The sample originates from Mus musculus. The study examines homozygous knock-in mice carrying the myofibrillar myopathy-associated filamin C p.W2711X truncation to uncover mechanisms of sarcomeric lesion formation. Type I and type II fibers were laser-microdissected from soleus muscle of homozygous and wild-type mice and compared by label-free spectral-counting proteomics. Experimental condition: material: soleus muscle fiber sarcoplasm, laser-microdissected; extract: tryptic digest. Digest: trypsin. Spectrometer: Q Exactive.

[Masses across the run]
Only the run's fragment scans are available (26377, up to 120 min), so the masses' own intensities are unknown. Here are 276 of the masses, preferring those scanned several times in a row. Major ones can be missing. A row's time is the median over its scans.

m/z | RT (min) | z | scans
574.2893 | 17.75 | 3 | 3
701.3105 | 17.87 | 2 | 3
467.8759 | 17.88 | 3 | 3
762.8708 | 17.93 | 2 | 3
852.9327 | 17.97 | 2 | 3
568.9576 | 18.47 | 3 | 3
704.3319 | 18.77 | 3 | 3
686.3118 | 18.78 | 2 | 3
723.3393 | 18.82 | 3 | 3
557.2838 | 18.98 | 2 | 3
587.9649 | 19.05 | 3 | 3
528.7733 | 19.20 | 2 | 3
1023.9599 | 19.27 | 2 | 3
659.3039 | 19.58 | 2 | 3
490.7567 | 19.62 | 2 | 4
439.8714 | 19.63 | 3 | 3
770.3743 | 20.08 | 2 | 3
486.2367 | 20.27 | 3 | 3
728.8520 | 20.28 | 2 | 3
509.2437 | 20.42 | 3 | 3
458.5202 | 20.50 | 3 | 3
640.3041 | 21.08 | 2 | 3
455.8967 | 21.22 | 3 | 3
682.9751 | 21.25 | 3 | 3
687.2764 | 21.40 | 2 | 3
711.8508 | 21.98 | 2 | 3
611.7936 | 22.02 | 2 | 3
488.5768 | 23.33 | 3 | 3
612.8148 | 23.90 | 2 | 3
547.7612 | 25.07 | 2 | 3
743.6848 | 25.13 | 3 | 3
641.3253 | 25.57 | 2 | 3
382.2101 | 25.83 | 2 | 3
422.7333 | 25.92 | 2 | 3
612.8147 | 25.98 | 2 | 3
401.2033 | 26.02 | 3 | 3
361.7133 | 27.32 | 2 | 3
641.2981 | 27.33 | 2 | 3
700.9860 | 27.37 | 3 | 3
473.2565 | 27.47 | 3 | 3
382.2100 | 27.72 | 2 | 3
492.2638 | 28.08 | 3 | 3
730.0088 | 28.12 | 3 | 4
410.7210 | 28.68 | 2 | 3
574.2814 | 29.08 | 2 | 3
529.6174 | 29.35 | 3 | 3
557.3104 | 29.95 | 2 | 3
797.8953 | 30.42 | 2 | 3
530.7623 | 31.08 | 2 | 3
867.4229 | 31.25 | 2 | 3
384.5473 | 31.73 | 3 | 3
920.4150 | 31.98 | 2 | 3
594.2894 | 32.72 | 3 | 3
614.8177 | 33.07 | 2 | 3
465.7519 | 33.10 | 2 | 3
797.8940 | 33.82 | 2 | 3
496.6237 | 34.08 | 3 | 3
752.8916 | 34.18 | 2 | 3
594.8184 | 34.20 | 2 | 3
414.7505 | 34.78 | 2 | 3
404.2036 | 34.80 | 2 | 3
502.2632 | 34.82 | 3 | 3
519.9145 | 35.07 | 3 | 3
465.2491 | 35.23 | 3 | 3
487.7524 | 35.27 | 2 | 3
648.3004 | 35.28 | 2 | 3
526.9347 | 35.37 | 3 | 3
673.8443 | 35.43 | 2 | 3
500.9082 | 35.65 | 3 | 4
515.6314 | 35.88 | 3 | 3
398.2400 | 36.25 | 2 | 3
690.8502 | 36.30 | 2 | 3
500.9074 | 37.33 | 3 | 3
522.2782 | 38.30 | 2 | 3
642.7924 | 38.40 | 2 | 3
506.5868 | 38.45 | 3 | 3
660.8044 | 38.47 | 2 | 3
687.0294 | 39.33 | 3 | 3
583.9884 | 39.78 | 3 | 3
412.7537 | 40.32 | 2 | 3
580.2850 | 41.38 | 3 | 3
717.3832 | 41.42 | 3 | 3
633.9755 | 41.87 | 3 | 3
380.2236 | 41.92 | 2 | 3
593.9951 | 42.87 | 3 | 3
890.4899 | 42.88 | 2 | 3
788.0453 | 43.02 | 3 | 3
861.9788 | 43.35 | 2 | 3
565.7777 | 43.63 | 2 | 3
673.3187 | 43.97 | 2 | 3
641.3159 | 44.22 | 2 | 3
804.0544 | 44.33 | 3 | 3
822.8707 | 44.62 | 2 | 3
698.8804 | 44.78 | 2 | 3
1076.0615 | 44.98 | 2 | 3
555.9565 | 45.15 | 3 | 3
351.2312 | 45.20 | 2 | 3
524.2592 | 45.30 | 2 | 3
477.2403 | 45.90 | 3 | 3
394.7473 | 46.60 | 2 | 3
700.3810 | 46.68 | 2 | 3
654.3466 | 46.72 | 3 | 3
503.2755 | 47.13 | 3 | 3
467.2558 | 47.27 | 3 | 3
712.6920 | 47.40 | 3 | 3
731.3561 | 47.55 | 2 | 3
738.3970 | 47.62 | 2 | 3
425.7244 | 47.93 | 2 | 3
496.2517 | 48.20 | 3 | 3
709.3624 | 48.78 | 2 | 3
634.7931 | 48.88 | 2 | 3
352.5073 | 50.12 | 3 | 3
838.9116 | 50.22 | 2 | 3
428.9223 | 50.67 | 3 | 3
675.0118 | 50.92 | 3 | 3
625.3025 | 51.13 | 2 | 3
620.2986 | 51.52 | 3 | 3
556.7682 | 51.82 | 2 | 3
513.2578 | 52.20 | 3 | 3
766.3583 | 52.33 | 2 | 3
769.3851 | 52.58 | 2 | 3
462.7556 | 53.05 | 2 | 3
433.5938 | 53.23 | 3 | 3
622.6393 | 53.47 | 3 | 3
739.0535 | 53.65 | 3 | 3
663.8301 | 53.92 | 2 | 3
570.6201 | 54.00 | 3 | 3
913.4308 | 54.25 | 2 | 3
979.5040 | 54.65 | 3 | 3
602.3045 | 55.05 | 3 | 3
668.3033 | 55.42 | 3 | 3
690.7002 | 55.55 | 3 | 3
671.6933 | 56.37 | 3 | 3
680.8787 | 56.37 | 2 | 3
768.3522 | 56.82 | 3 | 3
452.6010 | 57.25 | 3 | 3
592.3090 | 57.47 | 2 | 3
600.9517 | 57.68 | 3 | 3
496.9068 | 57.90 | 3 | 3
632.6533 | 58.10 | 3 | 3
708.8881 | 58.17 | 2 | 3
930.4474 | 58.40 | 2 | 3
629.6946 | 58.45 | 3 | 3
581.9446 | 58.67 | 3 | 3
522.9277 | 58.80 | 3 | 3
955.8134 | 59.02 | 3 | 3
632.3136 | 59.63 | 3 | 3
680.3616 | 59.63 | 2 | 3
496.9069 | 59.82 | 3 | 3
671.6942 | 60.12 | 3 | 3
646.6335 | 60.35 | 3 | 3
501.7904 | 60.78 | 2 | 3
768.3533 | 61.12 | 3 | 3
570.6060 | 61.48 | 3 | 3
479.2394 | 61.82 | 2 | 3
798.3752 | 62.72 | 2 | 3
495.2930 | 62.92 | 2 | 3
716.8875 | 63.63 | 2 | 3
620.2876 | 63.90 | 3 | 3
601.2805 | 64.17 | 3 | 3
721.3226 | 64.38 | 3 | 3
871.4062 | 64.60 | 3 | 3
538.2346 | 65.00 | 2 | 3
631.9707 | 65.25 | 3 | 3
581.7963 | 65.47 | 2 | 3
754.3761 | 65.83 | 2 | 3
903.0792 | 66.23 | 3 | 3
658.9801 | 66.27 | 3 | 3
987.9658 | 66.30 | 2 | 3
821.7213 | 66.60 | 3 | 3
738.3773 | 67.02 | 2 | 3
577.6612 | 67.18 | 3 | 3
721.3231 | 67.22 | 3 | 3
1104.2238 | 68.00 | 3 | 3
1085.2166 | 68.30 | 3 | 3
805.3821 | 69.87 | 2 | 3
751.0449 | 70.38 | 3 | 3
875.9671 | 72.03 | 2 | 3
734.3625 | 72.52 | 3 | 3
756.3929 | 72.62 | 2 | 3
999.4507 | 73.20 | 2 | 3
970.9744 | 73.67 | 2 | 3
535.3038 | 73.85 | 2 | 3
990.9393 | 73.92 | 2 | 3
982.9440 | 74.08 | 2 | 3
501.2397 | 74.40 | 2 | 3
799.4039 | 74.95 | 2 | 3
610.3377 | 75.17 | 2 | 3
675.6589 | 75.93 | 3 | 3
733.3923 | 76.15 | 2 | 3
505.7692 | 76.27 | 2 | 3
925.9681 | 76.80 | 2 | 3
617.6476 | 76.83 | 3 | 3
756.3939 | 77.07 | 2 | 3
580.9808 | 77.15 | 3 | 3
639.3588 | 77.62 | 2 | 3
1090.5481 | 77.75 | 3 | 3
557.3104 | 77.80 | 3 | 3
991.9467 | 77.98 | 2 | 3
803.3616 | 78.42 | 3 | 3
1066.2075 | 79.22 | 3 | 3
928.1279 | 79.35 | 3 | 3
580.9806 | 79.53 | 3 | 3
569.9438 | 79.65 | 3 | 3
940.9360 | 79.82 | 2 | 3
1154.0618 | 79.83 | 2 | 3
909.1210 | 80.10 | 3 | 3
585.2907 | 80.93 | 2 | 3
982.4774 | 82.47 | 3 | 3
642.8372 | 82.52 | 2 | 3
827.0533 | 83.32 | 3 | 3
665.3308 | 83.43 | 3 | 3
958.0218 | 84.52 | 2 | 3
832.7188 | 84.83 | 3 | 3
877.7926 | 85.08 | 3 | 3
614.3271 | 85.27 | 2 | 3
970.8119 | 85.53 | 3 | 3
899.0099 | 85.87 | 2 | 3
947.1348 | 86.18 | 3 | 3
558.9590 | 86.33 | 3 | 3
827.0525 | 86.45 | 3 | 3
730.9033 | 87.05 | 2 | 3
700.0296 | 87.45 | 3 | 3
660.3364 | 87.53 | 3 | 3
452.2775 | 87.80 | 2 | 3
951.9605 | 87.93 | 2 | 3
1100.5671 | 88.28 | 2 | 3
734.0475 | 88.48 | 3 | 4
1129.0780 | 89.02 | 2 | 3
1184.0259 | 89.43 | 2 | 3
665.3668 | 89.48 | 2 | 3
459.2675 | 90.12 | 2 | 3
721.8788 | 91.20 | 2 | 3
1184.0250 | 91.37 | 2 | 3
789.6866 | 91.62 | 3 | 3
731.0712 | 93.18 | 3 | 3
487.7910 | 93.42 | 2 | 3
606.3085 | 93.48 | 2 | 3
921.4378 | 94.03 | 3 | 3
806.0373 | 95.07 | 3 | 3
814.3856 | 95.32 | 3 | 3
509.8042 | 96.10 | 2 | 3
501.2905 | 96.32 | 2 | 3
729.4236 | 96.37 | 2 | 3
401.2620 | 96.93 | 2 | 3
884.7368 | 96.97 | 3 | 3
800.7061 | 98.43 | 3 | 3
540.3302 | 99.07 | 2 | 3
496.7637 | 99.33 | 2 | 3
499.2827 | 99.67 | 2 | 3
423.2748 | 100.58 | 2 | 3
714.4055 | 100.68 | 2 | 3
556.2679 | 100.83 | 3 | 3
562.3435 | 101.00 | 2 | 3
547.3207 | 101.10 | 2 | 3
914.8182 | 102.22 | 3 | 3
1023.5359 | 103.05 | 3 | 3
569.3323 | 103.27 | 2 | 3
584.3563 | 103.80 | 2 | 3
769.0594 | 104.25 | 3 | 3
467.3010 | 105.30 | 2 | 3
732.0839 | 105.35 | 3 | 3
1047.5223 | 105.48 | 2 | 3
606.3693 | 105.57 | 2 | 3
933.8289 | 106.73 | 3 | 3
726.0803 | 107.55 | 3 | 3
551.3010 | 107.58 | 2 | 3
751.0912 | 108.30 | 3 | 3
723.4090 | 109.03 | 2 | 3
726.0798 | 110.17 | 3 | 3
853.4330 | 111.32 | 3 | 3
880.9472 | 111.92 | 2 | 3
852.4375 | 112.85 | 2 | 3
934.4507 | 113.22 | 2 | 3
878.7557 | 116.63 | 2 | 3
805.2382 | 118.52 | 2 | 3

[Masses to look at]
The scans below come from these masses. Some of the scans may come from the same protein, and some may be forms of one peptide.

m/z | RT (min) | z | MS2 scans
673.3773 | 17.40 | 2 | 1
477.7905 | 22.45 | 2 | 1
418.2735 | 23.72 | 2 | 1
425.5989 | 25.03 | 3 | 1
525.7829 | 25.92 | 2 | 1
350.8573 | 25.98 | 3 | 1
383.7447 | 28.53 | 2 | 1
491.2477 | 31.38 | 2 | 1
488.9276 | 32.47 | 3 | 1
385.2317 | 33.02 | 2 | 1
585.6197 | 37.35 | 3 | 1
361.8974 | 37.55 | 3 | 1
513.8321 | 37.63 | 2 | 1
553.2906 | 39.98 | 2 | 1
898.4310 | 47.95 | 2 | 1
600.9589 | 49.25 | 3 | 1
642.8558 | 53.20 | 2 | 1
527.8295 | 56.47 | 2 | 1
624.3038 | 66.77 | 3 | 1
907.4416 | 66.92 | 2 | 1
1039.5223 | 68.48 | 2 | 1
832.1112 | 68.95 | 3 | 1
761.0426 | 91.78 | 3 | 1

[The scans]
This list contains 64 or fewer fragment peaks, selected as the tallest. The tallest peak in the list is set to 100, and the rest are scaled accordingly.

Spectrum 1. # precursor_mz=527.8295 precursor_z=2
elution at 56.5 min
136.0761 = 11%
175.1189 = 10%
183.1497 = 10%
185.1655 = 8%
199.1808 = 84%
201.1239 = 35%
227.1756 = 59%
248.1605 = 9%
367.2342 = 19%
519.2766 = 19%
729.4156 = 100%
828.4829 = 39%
Top hit: IIVPLK[Formyl]DTK
Assignment confidence: 85%
What each peak is:
mz,ion
248.1605,y2
519.2766,y4
729.4156,y6
828.4829,y7
227.1756,b2
199.1808,a2
367.2342,internal PLK[Formyl]

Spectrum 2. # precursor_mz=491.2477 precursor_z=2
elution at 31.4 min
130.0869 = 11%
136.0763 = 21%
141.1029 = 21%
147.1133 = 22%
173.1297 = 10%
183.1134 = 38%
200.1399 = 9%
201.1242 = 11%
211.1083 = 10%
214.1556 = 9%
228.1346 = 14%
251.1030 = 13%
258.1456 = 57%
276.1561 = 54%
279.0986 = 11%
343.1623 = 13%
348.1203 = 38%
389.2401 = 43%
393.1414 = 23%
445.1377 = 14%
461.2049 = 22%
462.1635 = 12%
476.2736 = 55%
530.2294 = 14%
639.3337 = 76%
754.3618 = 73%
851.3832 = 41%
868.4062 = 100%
Top hit: LNDYSIEK
Assignment confidence: 99%
What each peak is:
mz,ion
147.1133,y1
276.1561,y2
389.2401,y3
476.2736,y4
639.3337,y5
754.3618,y6
868.4062,y7
228.1346,b2
343.1623,b3
130.0869,y1-NH3
258.1456,y2-H2O
851.3832,y7-NH3
211.1083,b2-NH3
200.1399,a2
173.1297,internal SI-CO
183.1134,internal SI-H2O
201.1242,internal SI
251.1030,internal YS
279.0986,internal DY
393.1414,internal NDY
136.0763,immonium Y

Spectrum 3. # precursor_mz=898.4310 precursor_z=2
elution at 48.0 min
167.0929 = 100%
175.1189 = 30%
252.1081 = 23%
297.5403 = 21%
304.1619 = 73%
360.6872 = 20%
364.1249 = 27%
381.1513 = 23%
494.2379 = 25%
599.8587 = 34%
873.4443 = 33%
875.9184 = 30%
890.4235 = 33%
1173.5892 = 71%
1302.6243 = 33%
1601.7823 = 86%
Top hit: [Carbamidomethyl]-HGEIESNVNLQVDER
Assignment confidence: 70%
Could also be: H[Carbamidomethyl]GEIESNVNLQVDER - 20%
The peaks do not settle the modification site.
What each peak is (best match):
mz,ion
175.1189,y1
304.1619,y2
873.4443,y7
1173.5892,y10
1302.6243,y11
1601.7823,y14
252.1081,b2
381.1513,b3
494.2379,b4
167.0929,a1

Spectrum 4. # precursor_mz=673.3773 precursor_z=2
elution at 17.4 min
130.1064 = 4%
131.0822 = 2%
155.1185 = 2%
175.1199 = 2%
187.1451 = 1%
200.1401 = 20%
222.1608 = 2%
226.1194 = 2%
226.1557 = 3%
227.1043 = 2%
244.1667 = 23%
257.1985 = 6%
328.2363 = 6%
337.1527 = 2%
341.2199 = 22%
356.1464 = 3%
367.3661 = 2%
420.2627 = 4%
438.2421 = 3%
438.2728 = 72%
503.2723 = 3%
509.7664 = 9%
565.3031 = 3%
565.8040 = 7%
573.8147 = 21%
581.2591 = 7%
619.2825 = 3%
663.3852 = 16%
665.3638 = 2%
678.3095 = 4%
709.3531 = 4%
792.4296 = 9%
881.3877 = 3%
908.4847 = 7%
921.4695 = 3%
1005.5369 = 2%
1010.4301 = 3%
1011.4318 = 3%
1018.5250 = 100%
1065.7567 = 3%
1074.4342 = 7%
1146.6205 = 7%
Top hit: AKKPEEPQPPPK
Assignment confidence: 99%
What each peak is:
mz,ion
244.1667,y2
341.2199,y3
438.2728,y4
663.3852,y6
792.4296,y7
921.4695,y8
1018.5250,y9
509.7664,y9 2+
1146.6205,y10
573.8147,y10 2+
200.1401,b2
328.2363,b3
908.4847,b8
1005.5369,b9
503.2723,b9 2+
226.1557,y2-H2O
420.2627,y4-H2O
565.3031,y10-NH3 2+
665.3638,b6-H2O
226.1194,internal PQ
227.1043,internal PE
257.1985,internal KK
356.1464,internal PEE
581.2591,internal PEEPQ
678.3095,internal PEEPQP

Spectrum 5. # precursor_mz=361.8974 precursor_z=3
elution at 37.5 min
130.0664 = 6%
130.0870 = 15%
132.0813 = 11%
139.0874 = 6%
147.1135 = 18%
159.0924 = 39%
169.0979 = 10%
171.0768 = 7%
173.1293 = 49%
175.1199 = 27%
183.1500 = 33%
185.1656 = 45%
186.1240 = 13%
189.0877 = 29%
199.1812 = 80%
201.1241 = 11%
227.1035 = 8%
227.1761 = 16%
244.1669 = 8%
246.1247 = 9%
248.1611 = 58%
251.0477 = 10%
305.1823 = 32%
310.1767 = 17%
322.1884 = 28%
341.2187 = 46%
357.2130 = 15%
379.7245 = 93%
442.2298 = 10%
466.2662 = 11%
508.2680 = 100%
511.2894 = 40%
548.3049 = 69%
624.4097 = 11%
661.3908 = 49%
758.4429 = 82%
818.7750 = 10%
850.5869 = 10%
Top hit: IIVPLK[Carbamidomethyl]DTK
Assignment confidence: 45%
Could also be: IIVPLKD[Carbamidomethyl]TK - 30%
The peaks do not settle the modification site.
What each peak is (best match):
mz,ion
147.1135,y1
248.1611,y2
548.3049,y4
661.3908,y5
758.4429,y6
379.7245,y6 2+
227.1761,b2
130.0870,y1-NH3
199.1812,a2
511.2894,internal PLK[Carbamidomethyl]D

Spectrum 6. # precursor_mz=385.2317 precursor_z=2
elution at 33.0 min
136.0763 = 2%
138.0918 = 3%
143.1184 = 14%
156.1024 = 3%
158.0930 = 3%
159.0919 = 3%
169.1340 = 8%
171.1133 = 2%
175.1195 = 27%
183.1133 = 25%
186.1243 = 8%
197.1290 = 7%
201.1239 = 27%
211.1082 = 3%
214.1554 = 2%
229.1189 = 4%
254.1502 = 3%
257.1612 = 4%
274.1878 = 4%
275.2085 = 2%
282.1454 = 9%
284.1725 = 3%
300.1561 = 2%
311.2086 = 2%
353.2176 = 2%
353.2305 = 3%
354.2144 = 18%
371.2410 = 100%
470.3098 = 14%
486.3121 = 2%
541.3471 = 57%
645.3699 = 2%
Top hit: EVAVPVR
Assignment confidence: 99%
What each peak is:
mz,ion
175.1195,y1
274.1878,y2
371.2410,y3
470.3098,y4
541.3471,y5
229.1189,b2
300.1561,b3
158.0930,y1-NH3
257.1612,y2-NH3
353.2305,y3-H2O
354.2144,y3-NH3
211.1082,b2-H2O
282.1454,b3-H2O
201.1239,a2
143.1184,internal VA-CO
169.1340,internal VP-CO
171.1133,internal VA
197.1290,internal VP

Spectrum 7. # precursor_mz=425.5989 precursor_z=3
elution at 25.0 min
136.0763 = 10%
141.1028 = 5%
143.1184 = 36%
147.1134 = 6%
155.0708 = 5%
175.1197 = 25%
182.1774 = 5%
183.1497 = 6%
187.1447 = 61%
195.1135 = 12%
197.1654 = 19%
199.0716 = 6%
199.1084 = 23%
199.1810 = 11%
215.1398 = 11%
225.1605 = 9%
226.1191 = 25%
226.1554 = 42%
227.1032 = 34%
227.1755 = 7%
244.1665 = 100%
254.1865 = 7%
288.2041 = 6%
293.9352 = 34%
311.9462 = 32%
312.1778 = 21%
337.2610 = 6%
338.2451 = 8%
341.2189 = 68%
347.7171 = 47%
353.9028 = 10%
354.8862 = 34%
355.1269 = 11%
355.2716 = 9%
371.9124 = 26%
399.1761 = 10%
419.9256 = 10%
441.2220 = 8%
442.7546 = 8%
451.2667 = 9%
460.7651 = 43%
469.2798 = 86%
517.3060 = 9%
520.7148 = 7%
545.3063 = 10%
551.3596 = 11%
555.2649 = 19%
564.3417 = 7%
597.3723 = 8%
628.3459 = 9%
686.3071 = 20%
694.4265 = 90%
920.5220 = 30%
Top hit: KLLPEPKPQPK
Assignment confidence: 99%
What each peak is:
mz,ion
147.1134,y1
244.1665,y2
469.2798,y4
597.3723,y5
694.4265,y6
347.7171,y6 2+
920.5220,y8
460.7651,y8 2+
517.3060,y9 2+
355.2716,b3
226.1554,y2-H2O
451.2667,y4-H2O
225.1605,b2-NH3
337.2610,b3-H2O
338.2451,b3-NH3
564.3417,b5-NH3
419.9256,precursor-NH3 3+

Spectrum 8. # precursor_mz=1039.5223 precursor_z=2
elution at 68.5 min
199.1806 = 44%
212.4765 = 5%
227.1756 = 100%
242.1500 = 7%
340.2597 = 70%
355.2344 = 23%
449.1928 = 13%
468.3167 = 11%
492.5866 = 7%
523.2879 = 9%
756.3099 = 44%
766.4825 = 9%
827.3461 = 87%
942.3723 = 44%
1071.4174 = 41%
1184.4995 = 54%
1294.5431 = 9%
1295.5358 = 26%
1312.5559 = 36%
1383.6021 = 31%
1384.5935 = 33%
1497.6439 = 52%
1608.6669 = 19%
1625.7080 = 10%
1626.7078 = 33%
Top hit: ILIIQNAQLEDAGSYNC[Carbamidomethyl]R
Assignment confidence: 99%
What each peak is:
mz,ion
449.1928,y3
756.3099,y6
827.3461,y7
942.3723,y8
1071.4174,y9
1184.4995,y10
1312.5559,y11
1383.6021,y12
1497.6439,y13
1625.7080,y14
227.1756,b2
340.2597,b3
766.4825,b7
1294.5431,y11-H2O
1295.5358,y11-NH3
1608.6669,y14-NH3
199.1806,a2
242.1500,internal IQ
355.2344,internal IIQ
468.3167,internal LIIQ
1384.5935,y12 isotope

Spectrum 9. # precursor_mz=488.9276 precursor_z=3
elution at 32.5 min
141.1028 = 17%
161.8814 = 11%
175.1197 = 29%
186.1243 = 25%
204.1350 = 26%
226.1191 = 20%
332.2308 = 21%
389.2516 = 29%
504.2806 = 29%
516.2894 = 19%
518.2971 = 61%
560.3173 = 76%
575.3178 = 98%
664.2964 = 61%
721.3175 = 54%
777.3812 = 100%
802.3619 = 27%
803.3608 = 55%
Top hit: ASDKFDIIADGKK[Carbamidomethyl]
Assignment confidence: 35%
Could also be: ASDKFDIIADGK[Carbamidomethyl]K - 35%; ASDKFDIIAD[Carbamidomethyl]GKK - 5%
The peaks do not settle the modification site.
What each peak is (best match):
mz,ion
204.1350,y1
332.2308,y2
389.2516,y3
504.2806,y4
575.3178,y5
664.2964,b6
777.3812,b7
186.1243,y1-H2O

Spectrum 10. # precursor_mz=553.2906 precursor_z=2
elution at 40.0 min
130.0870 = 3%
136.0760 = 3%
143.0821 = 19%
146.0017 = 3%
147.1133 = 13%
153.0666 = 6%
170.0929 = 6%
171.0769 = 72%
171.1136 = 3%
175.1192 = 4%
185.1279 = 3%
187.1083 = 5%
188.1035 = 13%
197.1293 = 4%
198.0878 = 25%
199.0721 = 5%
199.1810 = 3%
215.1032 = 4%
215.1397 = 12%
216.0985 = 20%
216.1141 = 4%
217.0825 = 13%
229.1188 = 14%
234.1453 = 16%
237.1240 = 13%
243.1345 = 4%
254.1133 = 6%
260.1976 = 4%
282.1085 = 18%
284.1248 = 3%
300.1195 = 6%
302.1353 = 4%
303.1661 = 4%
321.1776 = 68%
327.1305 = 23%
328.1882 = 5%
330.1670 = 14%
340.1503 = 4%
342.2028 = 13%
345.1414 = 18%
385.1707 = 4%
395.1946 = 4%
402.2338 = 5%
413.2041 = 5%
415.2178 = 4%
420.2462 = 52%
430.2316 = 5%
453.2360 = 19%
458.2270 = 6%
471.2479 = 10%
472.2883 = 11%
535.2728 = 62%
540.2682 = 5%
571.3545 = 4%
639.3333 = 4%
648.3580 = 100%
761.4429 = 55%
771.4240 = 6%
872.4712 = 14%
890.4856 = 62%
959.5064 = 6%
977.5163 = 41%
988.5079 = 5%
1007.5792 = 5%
Top hit: [Carbamidomethyl]-ASEIIDVSSK
Assignment confidence: 85%
What each peak is:
mz,ion
147.1133,y1
234.1453,y2
321.1776,y3
420.2462,y4
535.2728,y5
648.3580,y6
761.4429,y7
890.4856,y8
977.5163,y9
216.0985,b2
345.1414,b3
458.2270,b4
130.0870,y1-NH3
303.1661,y3-H2O
402.2338,y4-H2O
872.4712,y8-H2O
959.5064,y9-H2O
198.0878,b2-H2O
327.1305,b3-H2O
188.1035,a2
430.2316,a4
187.1083,internal VS
199.0721,internal SE-H2O
215.1032,internal DV
215.1397,internal EI-CO
217.0825,internal SE
229.1188,internal ID
243.1345,internal EI
284.1248,internal DVS-H2O
302.1353,internal DVS
328.1882,internal IDV
330.1670,internal SEI
342.2028,internal IID
415.2178,internal IDVS
471.2479,internal EIID

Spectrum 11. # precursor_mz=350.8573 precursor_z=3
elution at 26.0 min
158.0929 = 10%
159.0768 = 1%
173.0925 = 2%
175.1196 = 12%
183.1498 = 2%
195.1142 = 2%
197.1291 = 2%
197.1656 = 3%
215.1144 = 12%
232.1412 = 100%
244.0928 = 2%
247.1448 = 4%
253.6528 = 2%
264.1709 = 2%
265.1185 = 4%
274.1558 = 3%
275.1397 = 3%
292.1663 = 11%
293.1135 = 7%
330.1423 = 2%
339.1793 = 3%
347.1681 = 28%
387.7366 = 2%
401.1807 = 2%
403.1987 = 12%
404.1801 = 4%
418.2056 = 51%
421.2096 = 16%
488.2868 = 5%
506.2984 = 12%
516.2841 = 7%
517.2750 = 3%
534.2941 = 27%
Top hit: KYEIVADGR
Assignment confidence: 99%
What each peak is:
mz,ion
175.1196,y1
232.1412,y2
347.1681,y3
418.2056,y4
517.2750,y5
292.1663,b2
421.2096,b3
534.2941,b4
158.0929,y1-NH3
215.1144,y2-NH3
330.1423,y3-NH3
401.1807,y4-NH3
274.1558,b2-H2O
275.1397,b2-NH3
403.1987,b3-H2O
404.1801,b3-NH3
516.2841,b4-H2O
264.1709,a2
506.2984,a4
244.0928,internal ADG
265.1185,internal YE-CO
293.1135,internal YE

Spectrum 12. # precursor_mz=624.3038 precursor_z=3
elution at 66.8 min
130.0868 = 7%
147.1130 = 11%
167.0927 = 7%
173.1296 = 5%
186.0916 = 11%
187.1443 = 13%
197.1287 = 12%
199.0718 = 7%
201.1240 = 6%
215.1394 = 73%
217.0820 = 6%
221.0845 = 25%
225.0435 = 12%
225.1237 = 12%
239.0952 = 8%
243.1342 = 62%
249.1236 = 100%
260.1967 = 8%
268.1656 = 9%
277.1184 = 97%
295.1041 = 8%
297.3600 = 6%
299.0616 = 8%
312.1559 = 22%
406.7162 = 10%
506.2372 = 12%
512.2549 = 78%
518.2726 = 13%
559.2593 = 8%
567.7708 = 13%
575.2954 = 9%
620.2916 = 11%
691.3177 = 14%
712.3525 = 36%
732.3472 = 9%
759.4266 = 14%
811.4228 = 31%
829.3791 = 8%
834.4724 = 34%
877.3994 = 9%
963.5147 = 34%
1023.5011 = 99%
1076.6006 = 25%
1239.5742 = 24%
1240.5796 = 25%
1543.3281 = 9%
Top hit: FEIELSEPDVH[Carbamidomethyl]GQWK
Assignment confidence: 70%
What each peak is:
mz,ion
147.1130,y1
518.2726,y4
712.3525,y5
811.4228,y6
1023.5011,y8
512.2549,y8 2+
1239.5742,y10
620.2916,y10 2+
277.1184,b2
130.0868,y1-NH3
567.7708,y9-H2O 2+
732.3472,y12-H2O 2+
249.1236,a2
173.1296,internal LS-CO
199.0718,internal SE-H2O
201.1240,internal LS
215.1394,internal EI-CO
217.0820,internal SE
225.1237,internal EI-H2O
243.1342,internal EI
312.1559,internal PDV
506.2372,internal PDVH[Carbamidomethyl]
691.3177,internal PDVH[Carbamidomethyl]GQ
1240.5796,y10 isotope

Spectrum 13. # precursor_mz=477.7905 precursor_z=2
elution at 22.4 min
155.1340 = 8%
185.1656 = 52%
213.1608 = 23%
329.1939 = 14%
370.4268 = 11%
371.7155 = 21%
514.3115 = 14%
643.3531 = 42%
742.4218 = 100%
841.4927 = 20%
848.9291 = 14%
Top hit: IVVEK[Carbamidomethyl]PGR
Assignment confidence: 75%
What each peak is:
mz,ion
329.1939,y3
514.3115,y4
643.3531,y5
742.4218,y6
371.7155,y6 2+
841.4927,y7
213.1608,b2
185.1656,a2

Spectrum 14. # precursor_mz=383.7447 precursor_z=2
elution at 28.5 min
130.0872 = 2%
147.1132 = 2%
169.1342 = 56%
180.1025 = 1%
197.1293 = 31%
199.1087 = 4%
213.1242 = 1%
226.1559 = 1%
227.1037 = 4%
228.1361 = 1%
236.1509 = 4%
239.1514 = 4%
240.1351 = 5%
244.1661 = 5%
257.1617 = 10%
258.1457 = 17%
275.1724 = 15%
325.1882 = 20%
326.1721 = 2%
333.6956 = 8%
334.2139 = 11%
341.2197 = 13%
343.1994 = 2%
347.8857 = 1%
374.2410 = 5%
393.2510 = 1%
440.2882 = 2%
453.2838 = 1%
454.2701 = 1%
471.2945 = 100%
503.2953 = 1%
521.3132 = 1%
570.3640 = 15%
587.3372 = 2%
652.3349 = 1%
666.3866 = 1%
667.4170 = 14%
Top hit: VPVPVQK
Assignment confidence: 99%
What each peak is:
mz,ion
147.1132,y1
275.1724,y2
374.2410,y3
471.2945,y4
236.1509,y4 2+
570.3640,y5
667.4170,y6
334.2139,y6 2+
197.1293,b2
393.2510,b4
130.0872,y1-NH3
257.1617,y2-H2O
258.1457,y2-NH3
453.2838,y4-H2O
454.2701,y4-NH3
169.1342,a2
228.1361,internal VQ
325.1882,internal PVQ
521.3132,internal PVPVQ

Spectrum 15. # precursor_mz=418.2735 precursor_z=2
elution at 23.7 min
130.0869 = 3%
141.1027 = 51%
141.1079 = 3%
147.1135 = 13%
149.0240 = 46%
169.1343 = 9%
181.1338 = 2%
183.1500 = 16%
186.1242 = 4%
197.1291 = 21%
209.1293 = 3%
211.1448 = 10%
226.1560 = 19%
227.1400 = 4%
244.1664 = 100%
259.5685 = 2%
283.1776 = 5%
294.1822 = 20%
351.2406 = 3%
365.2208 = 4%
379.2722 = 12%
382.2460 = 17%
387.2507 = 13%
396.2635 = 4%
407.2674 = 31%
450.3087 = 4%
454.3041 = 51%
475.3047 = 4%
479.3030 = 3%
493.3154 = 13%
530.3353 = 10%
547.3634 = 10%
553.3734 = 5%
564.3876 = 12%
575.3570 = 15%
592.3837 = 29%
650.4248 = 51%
Top hit: [Carbamidomethyl]-KPVPIPK
Assignment confidence: 80%
Could also be: K[Carbamidomethyl]PVPIPK - 10%
The peaks do not settle the modification site.
What each peak is (best match):
mz,ion
147.1135,y1
244.1664,y2
454.3041,y4
553.3734,y5
650.4248,y6
186.1242,b1
283.1776,b2
382.2460,b3
479.3030,b4
592.3837,b5
130.0869,y1-NH3
226.1560,y2-H2O
227.1400,y2-NH3
365.2208,b3-NH3
575.3570,b5-NH3
564.3876,a5
169.1343,internal PV-CO
183.1500,internal PI-CO
197.1291,internal PV
211.1448,internal PI
294.1822,internal PVP
407.2674,internal PVPI

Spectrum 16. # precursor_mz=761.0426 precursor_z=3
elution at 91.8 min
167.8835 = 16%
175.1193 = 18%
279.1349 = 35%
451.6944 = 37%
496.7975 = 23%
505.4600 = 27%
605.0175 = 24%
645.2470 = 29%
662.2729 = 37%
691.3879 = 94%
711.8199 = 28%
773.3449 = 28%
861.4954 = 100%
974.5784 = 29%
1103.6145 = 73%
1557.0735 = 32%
Top hit: [Formyl]-SERDEKEFEELVAFIQQR
Assignment confidence: 35%
What each peak is:
mz,ion
175.1193,y1
691.3879,y5
861.4954,y7
974.5784,y8
1103.6145,y9
645.2470,b5
773.3449,b6
451.6944,b7 2+

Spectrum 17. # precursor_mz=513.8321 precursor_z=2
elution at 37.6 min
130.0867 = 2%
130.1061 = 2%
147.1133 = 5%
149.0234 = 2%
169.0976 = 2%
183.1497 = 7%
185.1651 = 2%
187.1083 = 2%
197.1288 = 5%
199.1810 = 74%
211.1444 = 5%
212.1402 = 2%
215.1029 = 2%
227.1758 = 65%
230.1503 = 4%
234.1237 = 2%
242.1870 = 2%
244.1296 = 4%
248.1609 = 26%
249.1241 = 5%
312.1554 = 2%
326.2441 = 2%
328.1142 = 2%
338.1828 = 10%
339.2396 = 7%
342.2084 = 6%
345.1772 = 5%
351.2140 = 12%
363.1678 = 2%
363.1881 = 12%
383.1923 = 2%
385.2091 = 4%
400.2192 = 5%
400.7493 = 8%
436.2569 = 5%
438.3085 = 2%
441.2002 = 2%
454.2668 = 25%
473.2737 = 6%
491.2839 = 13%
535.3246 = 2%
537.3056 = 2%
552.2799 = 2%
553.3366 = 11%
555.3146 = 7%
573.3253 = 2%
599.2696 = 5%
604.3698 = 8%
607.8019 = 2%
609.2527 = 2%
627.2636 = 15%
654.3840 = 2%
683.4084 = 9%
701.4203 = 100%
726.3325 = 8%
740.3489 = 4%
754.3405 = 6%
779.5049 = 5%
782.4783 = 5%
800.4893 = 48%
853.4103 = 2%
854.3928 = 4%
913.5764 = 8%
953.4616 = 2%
Compared with scan 1, this peptide measures about 27.99 Da lighter. Shared peaks include scan 1's b2 and y2. Shifted by that mass: scan 1's y4 to 491.2839, y6 to 701.4203, y7 to 800.4893.
Top hit: IIVPLKDTK
Assignment confidence: 99%
What each peak is:
mz,ion
147.1133,y1
248.1609,y2
363.1881,y3
491.2839,y4
604.3698,y5
701.4203,y6
351.2140,y6 2+
800.4893,y7
400.7493,y7 2+
913.5764,y8
227.1758,b2
326.2441,b3
779.5049,b7
130.0867,y1-NH3
230.1503,y2-H2O
345.1772,y3-H2O
473.2737,y4-H2O
683.4084,y6-H2O
342.2084,y6-H2O 2+
782.4783,y7-H2O
199.1810,a2
183.1497,internal PL-CO
197.1288,internal VP
211.1444,internal PL
242.1870,internal LK
244.1296,internal KD
339.2396,internal PLK
438.3085,internal VPLK
454.2668,internal PLKD
555.3146,internal PLKDT

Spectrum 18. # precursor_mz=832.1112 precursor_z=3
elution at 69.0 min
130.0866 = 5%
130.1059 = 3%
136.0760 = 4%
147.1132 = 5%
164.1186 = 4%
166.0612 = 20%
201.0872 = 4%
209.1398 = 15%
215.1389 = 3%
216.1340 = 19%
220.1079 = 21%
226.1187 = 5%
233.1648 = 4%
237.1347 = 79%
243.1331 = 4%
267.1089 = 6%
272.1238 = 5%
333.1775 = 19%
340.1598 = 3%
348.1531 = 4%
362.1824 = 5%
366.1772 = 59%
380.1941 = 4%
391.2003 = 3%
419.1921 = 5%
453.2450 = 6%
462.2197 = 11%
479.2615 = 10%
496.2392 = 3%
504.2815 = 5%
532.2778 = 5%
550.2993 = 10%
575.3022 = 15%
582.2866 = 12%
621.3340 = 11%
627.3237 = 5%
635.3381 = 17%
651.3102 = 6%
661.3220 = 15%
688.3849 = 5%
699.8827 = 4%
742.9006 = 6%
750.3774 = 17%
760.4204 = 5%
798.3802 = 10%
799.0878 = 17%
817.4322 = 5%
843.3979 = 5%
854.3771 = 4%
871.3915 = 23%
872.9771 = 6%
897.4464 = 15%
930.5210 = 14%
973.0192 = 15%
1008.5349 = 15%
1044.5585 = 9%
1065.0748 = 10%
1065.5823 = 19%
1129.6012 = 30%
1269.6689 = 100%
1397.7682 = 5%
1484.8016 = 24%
Top hit: VHELAAEFISKPQNLEILEGEK
Assignment confidence: 99%
What each peak is:
mz,ion
147.1132,y1
333.1775,y3
462.2197,y4
575.3022,y5
688.3849,y6
817.4322,y7
930.5210,y8
1044.5585,y9
1269.6689,y11
635.3381,y11 2+
1397.7682,y12
1484.8016,y13
742.9006,y13 2+
872.9771,y15 2+
973.0192,y17 2+
1008.5349,y18 2+
1065.0748,y19 2+
1129.6012,y20 2+
799.0878,y21 3+
237.1347,b2
366.1772,b3
479.2615,b4
550.2993,b5
621.3340,b6
750.3774,b7
897.4464,b8
130.0866,y1-NH3
209.1398,a2
201.0872,internal AE
215.1389,internal EL-CO
216.1340,internal SK
226.1187,internal PQ
243.1331,internal EL
267.1089,internal HE
272.1238,internal AAE
340.1598,internal PQN
348.1531,internal AEF
362.1824,internal HEL-H2O
380.1941,internal HEL
419.1921,internal AAEF
453.2450,internal PQNL
582.2866,internal PQNLE
1065.5823,y19 2+ isotope

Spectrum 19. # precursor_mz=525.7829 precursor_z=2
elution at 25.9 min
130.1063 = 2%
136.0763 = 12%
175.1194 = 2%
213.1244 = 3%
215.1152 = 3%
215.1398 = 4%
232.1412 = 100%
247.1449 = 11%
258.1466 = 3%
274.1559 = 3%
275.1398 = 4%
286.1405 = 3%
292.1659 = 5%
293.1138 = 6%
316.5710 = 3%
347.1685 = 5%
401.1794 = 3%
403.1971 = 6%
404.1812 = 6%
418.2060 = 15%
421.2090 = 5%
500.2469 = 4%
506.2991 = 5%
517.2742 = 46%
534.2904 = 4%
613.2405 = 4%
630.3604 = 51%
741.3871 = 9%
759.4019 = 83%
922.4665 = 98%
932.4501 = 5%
Same neutral mass as scan 11, at another charge and at about the same time. Shared peaks include that scan's b2, b3, b4, y1, y2, y3, y4 and y5.
Top hit: KYEIVADGR
Assignment confidence: 99%
What each peak is:
mz,ion
175.1194,y1
232.1412,y2
347.1685,y3
418.2060,y4
517.2742,y5
630.3604,y6
759.4019,y7
922.4665,y8
292.1659,b2
421.2090,b3
534.2904,b4
215.1152,y2-NH3
401.1794,y4-NH3
500.2469,y5-NH3
741.3871,y7-H2O
274.1559,b2-H2O
275.1398,b2-NH3
403.1971,b3-H2O
404.1812,b3-NH3
506.2991,a4
286.1405,internal VAD
293.1138,internal YE
136.0763,immonium Y

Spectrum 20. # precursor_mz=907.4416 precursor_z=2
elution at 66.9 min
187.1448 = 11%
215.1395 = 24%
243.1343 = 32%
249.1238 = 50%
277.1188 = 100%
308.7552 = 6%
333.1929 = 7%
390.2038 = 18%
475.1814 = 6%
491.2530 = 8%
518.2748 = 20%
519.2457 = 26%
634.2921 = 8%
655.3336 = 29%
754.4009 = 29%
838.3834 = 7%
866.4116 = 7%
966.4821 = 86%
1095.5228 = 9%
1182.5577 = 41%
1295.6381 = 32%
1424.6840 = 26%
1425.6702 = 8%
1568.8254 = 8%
Top hit: FEIELSEPDVHGQWK
Assignment confidence: 99%
What each peak is:
mz,ion
333.1929,y2
518.2748,y4
655.3336,y5
754.4009,y6
966.4821,y8
1095.5228,y9
1182.5577,y10
1295.6381,y11
1424.6840,y12
277.1188,b2
390.2038,b3
519.2457,b4
249.1238,a2
491.2530,a4
215.1395,internal EI-CO
243.1343,internal EI
634.2921,internal PDVHGQ

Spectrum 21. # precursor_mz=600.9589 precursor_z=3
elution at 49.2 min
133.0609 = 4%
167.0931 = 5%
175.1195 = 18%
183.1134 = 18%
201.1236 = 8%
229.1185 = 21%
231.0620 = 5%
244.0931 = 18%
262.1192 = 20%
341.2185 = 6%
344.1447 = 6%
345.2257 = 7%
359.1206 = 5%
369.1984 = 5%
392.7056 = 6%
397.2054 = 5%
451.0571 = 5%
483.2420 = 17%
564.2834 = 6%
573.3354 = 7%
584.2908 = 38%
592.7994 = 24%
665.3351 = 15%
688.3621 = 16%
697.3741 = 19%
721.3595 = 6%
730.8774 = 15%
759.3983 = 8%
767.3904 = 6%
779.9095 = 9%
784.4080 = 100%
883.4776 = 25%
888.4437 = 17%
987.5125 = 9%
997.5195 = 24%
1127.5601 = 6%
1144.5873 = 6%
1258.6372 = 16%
Top hit: LDDQANFNVSLTNH[Carbamidomethyl]R
Assignment confidence: 90%
What each peak is:
mz,ion
175.1195,y1
369.1984,y2
483.2420,y3
584.2908,y4
697.3741,y5
784.4080,y6
392.7056,y6 2+
883.4776,y7
997.5195,y8
1144.5873,y9
1258.6372,y10
665.3351,y11 2+
229.1185,b2
344.1447,b3
767.3904,y6-NH3
1127.5601,y9-NH3
564.2834,y9-NH3 2+
201.1236,a2
231.0620,internal DD
244.0931,internal DQ
262.1192,internal NF
359.1206,internal DDQ

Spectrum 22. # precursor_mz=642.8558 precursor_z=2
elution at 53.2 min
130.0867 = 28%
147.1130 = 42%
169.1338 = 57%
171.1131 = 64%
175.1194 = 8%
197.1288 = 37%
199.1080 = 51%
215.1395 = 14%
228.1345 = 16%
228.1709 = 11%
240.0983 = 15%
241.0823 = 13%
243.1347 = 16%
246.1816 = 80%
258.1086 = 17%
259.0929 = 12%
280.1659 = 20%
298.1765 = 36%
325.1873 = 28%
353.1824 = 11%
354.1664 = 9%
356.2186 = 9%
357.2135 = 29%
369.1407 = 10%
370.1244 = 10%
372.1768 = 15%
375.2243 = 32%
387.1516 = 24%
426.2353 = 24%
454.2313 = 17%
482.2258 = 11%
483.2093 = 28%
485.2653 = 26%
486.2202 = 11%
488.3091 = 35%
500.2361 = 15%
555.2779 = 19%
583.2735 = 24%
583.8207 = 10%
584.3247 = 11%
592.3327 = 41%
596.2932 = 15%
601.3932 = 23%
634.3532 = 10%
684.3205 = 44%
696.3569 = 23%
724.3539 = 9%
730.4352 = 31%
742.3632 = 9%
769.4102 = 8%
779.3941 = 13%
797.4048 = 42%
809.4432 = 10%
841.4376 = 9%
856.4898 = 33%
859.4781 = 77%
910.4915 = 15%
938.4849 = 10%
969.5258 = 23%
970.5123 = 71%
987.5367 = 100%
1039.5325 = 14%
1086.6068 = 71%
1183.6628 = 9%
Top hit: TPVQEEIIEVK
Assignment confidence: 99%
What each peak is:
mz,ion
147.1130,y1
246.1816,y2
375.2243,y3
488.3091,y4
601.3932,y5
730.4352,y6
859.4781,y7
987.5367,y8
1086.6068,y9
1183.6628,y10
592.3327,y10 2+
199.1080,b2
298.1765,b3
426.2353,b4
555.2779,b5
684.3205,b6
797.4048,b7
910.4915,b8
1039.5325,b9
130.0867,y1-NH3
228.1709,y2-H2O
357.2135,y3-H2O
969.5258,y8-H2O
970.5123,y8-NH3
485.2653,y8-H2O 2+
583.8207,y10-NH3 2+
280.1659,b3-H2O
779.3941,b7-H2O
171.1131,a2
769.4102,a7
169.1338,internal PV-CO
197.1288,internal PV
215.1395,internal EI-CO
228.1345,internal VQ
240.0983,internal QE-H2O
241.0823,internal EE-H2O
243.1347,internal EI
258.1086,internal QE
259.0929,internal EE
325.1873,internal PVQ
354.1664,internal EEI-H2O
356.2186,internal EII
369.1407,internal QEE-H2O
372.1768,internal EEI
387.1516,internal QEE
454.2313,internal PVQE
486.2202,internal VQEE
500.2361,internal QEEI
583.2735,internal PVQEE
696.3569,internal PVQEEI
584.3247,y10-NH3 2+ isotope

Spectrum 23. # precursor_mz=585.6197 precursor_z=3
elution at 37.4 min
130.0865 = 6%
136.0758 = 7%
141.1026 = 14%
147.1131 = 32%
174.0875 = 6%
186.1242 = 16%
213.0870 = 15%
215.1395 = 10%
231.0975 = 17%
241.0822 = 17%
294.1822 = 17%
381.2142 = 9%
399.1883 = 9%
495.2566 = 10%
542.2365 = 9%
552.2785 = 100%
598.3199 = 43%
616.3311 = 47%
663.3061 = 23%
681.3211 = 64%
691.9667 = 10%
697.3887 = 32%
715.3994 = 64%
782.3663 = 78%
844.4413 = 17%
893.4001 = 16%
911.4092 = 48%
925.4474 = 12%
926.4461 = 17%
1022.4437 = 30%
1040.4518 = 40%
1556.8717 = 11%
Top hit: [Carbamidomethyl]-KLSETVEETEGNSFK
Assignment confidence: 90%
What each peak is:
mz,ion
147.1131,y1
294.1822,y2
381.2142,y3
495.2566,y4
552.2785,y5
681.3211,y6
782.3663,y7
911.4092,y8
1040.4518,y9
186.1242,b1
616.3311,b5
715.3994,b6
844.4413,b7
130.0865,y1-NH3
663.3061,y6-H2O
893.4001,y8-H2O
1022.4437,y9-H2O
141.1026,b2-H2O 2+
598.3199,b5-H2O
697.3887,b6-H2O
213.0870,internal ET-H2O
231.0975,internal ET

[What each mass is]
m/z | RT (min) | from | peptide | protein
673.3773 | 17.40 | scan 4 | AKKPEEPQPPPK | Ttn
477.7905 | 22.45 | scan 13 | IVVEK[Carbamidomethyl]PGR (uncertain) | Ttn, if the peptide is right
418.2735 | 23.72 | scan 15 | [Carbamidomethyl]-KPVPIPK (site uncertain) | Ttn
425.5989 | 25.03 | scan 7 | KLLPEPKPQPK | Ttn
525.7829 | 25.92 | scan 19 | KYEIVADGR | Ttn
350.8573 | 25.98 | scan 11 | KYEIVADGR | Ttn
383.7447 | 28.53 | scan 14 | VPVPVQK | Ttn
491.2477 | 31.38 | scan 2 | LNDYSIEK | Ttn
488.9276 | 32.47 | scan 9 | ASDKFDIIADGKK[Carbamidomethyl] (only a guess) | Ttn, if the peptide is right
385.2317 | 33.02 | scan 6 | EVAVPVR | Ttn
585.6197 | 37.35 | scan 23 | [Carbamidomethyl]-KLSETVEETEGNSFK | Ttn
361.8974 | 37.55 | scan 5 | IIVPLK[Carbamidomethyl]DTK (only a guess) | Ttn, if the peptide is right
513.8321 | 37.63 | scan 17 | IIVPLKDTK | Ttn
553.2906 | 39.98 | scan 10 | [Carbamidomethyl]-ASEIIDVSSK | Ttn
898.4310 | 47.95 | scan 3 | [Carbamidomethyl]-HGEIESNVNLQVDER (site uncertain) | Ttn
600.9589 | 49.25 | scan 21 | LDDQANFNVSLTNH[Carbamidomethyl]R | Ttn
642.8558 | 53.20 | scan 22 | TPVQEEIIEVK | Ttn
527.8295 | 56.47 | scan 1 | IIVPLK[Formyl]DTK | Ttn
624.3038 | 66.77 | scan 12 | FEIELSEPDVH[Carbamidomethyl]GQWK (uncertain) | Ttn, if the peptide is right
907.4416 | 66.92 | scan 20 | FEIELSEPDVHGQWK | Ttn
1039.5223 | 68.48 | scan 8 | ILIIQNAQLEDAGSYNC[Carbamidomethyl]R | Ttn
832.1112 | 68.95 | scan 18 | VHELAAEFISKPQNLEILEGEK | Ttn
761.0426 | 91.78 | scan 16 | [Formyl]-SERDEKEFEELVAFIQQR (only a guess) | Ttn, if the peptide is right

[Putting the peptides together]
- Scans 1, 2, 3, 4, 6, 7, 8, 10, 11, 14, 15, 17, 18, 19, 20, 21, 22 and 23: 16 peptides of Titin (Ttn, A2ASS6). These scans cover residues 8762-8769, 9142-9156, 9421-9435, 9912-9921, 10107-10117, 10215-10221, 10762-10768, 11239-11245, 12725-12735, 12763-12774, 13559-13573, 14118-14126, 14307-14324, 14336-14357, 14431-14439 and 14492-14506 of its 35213 residues. Scans 5, 9, 12, 13 and 16 may belong here too.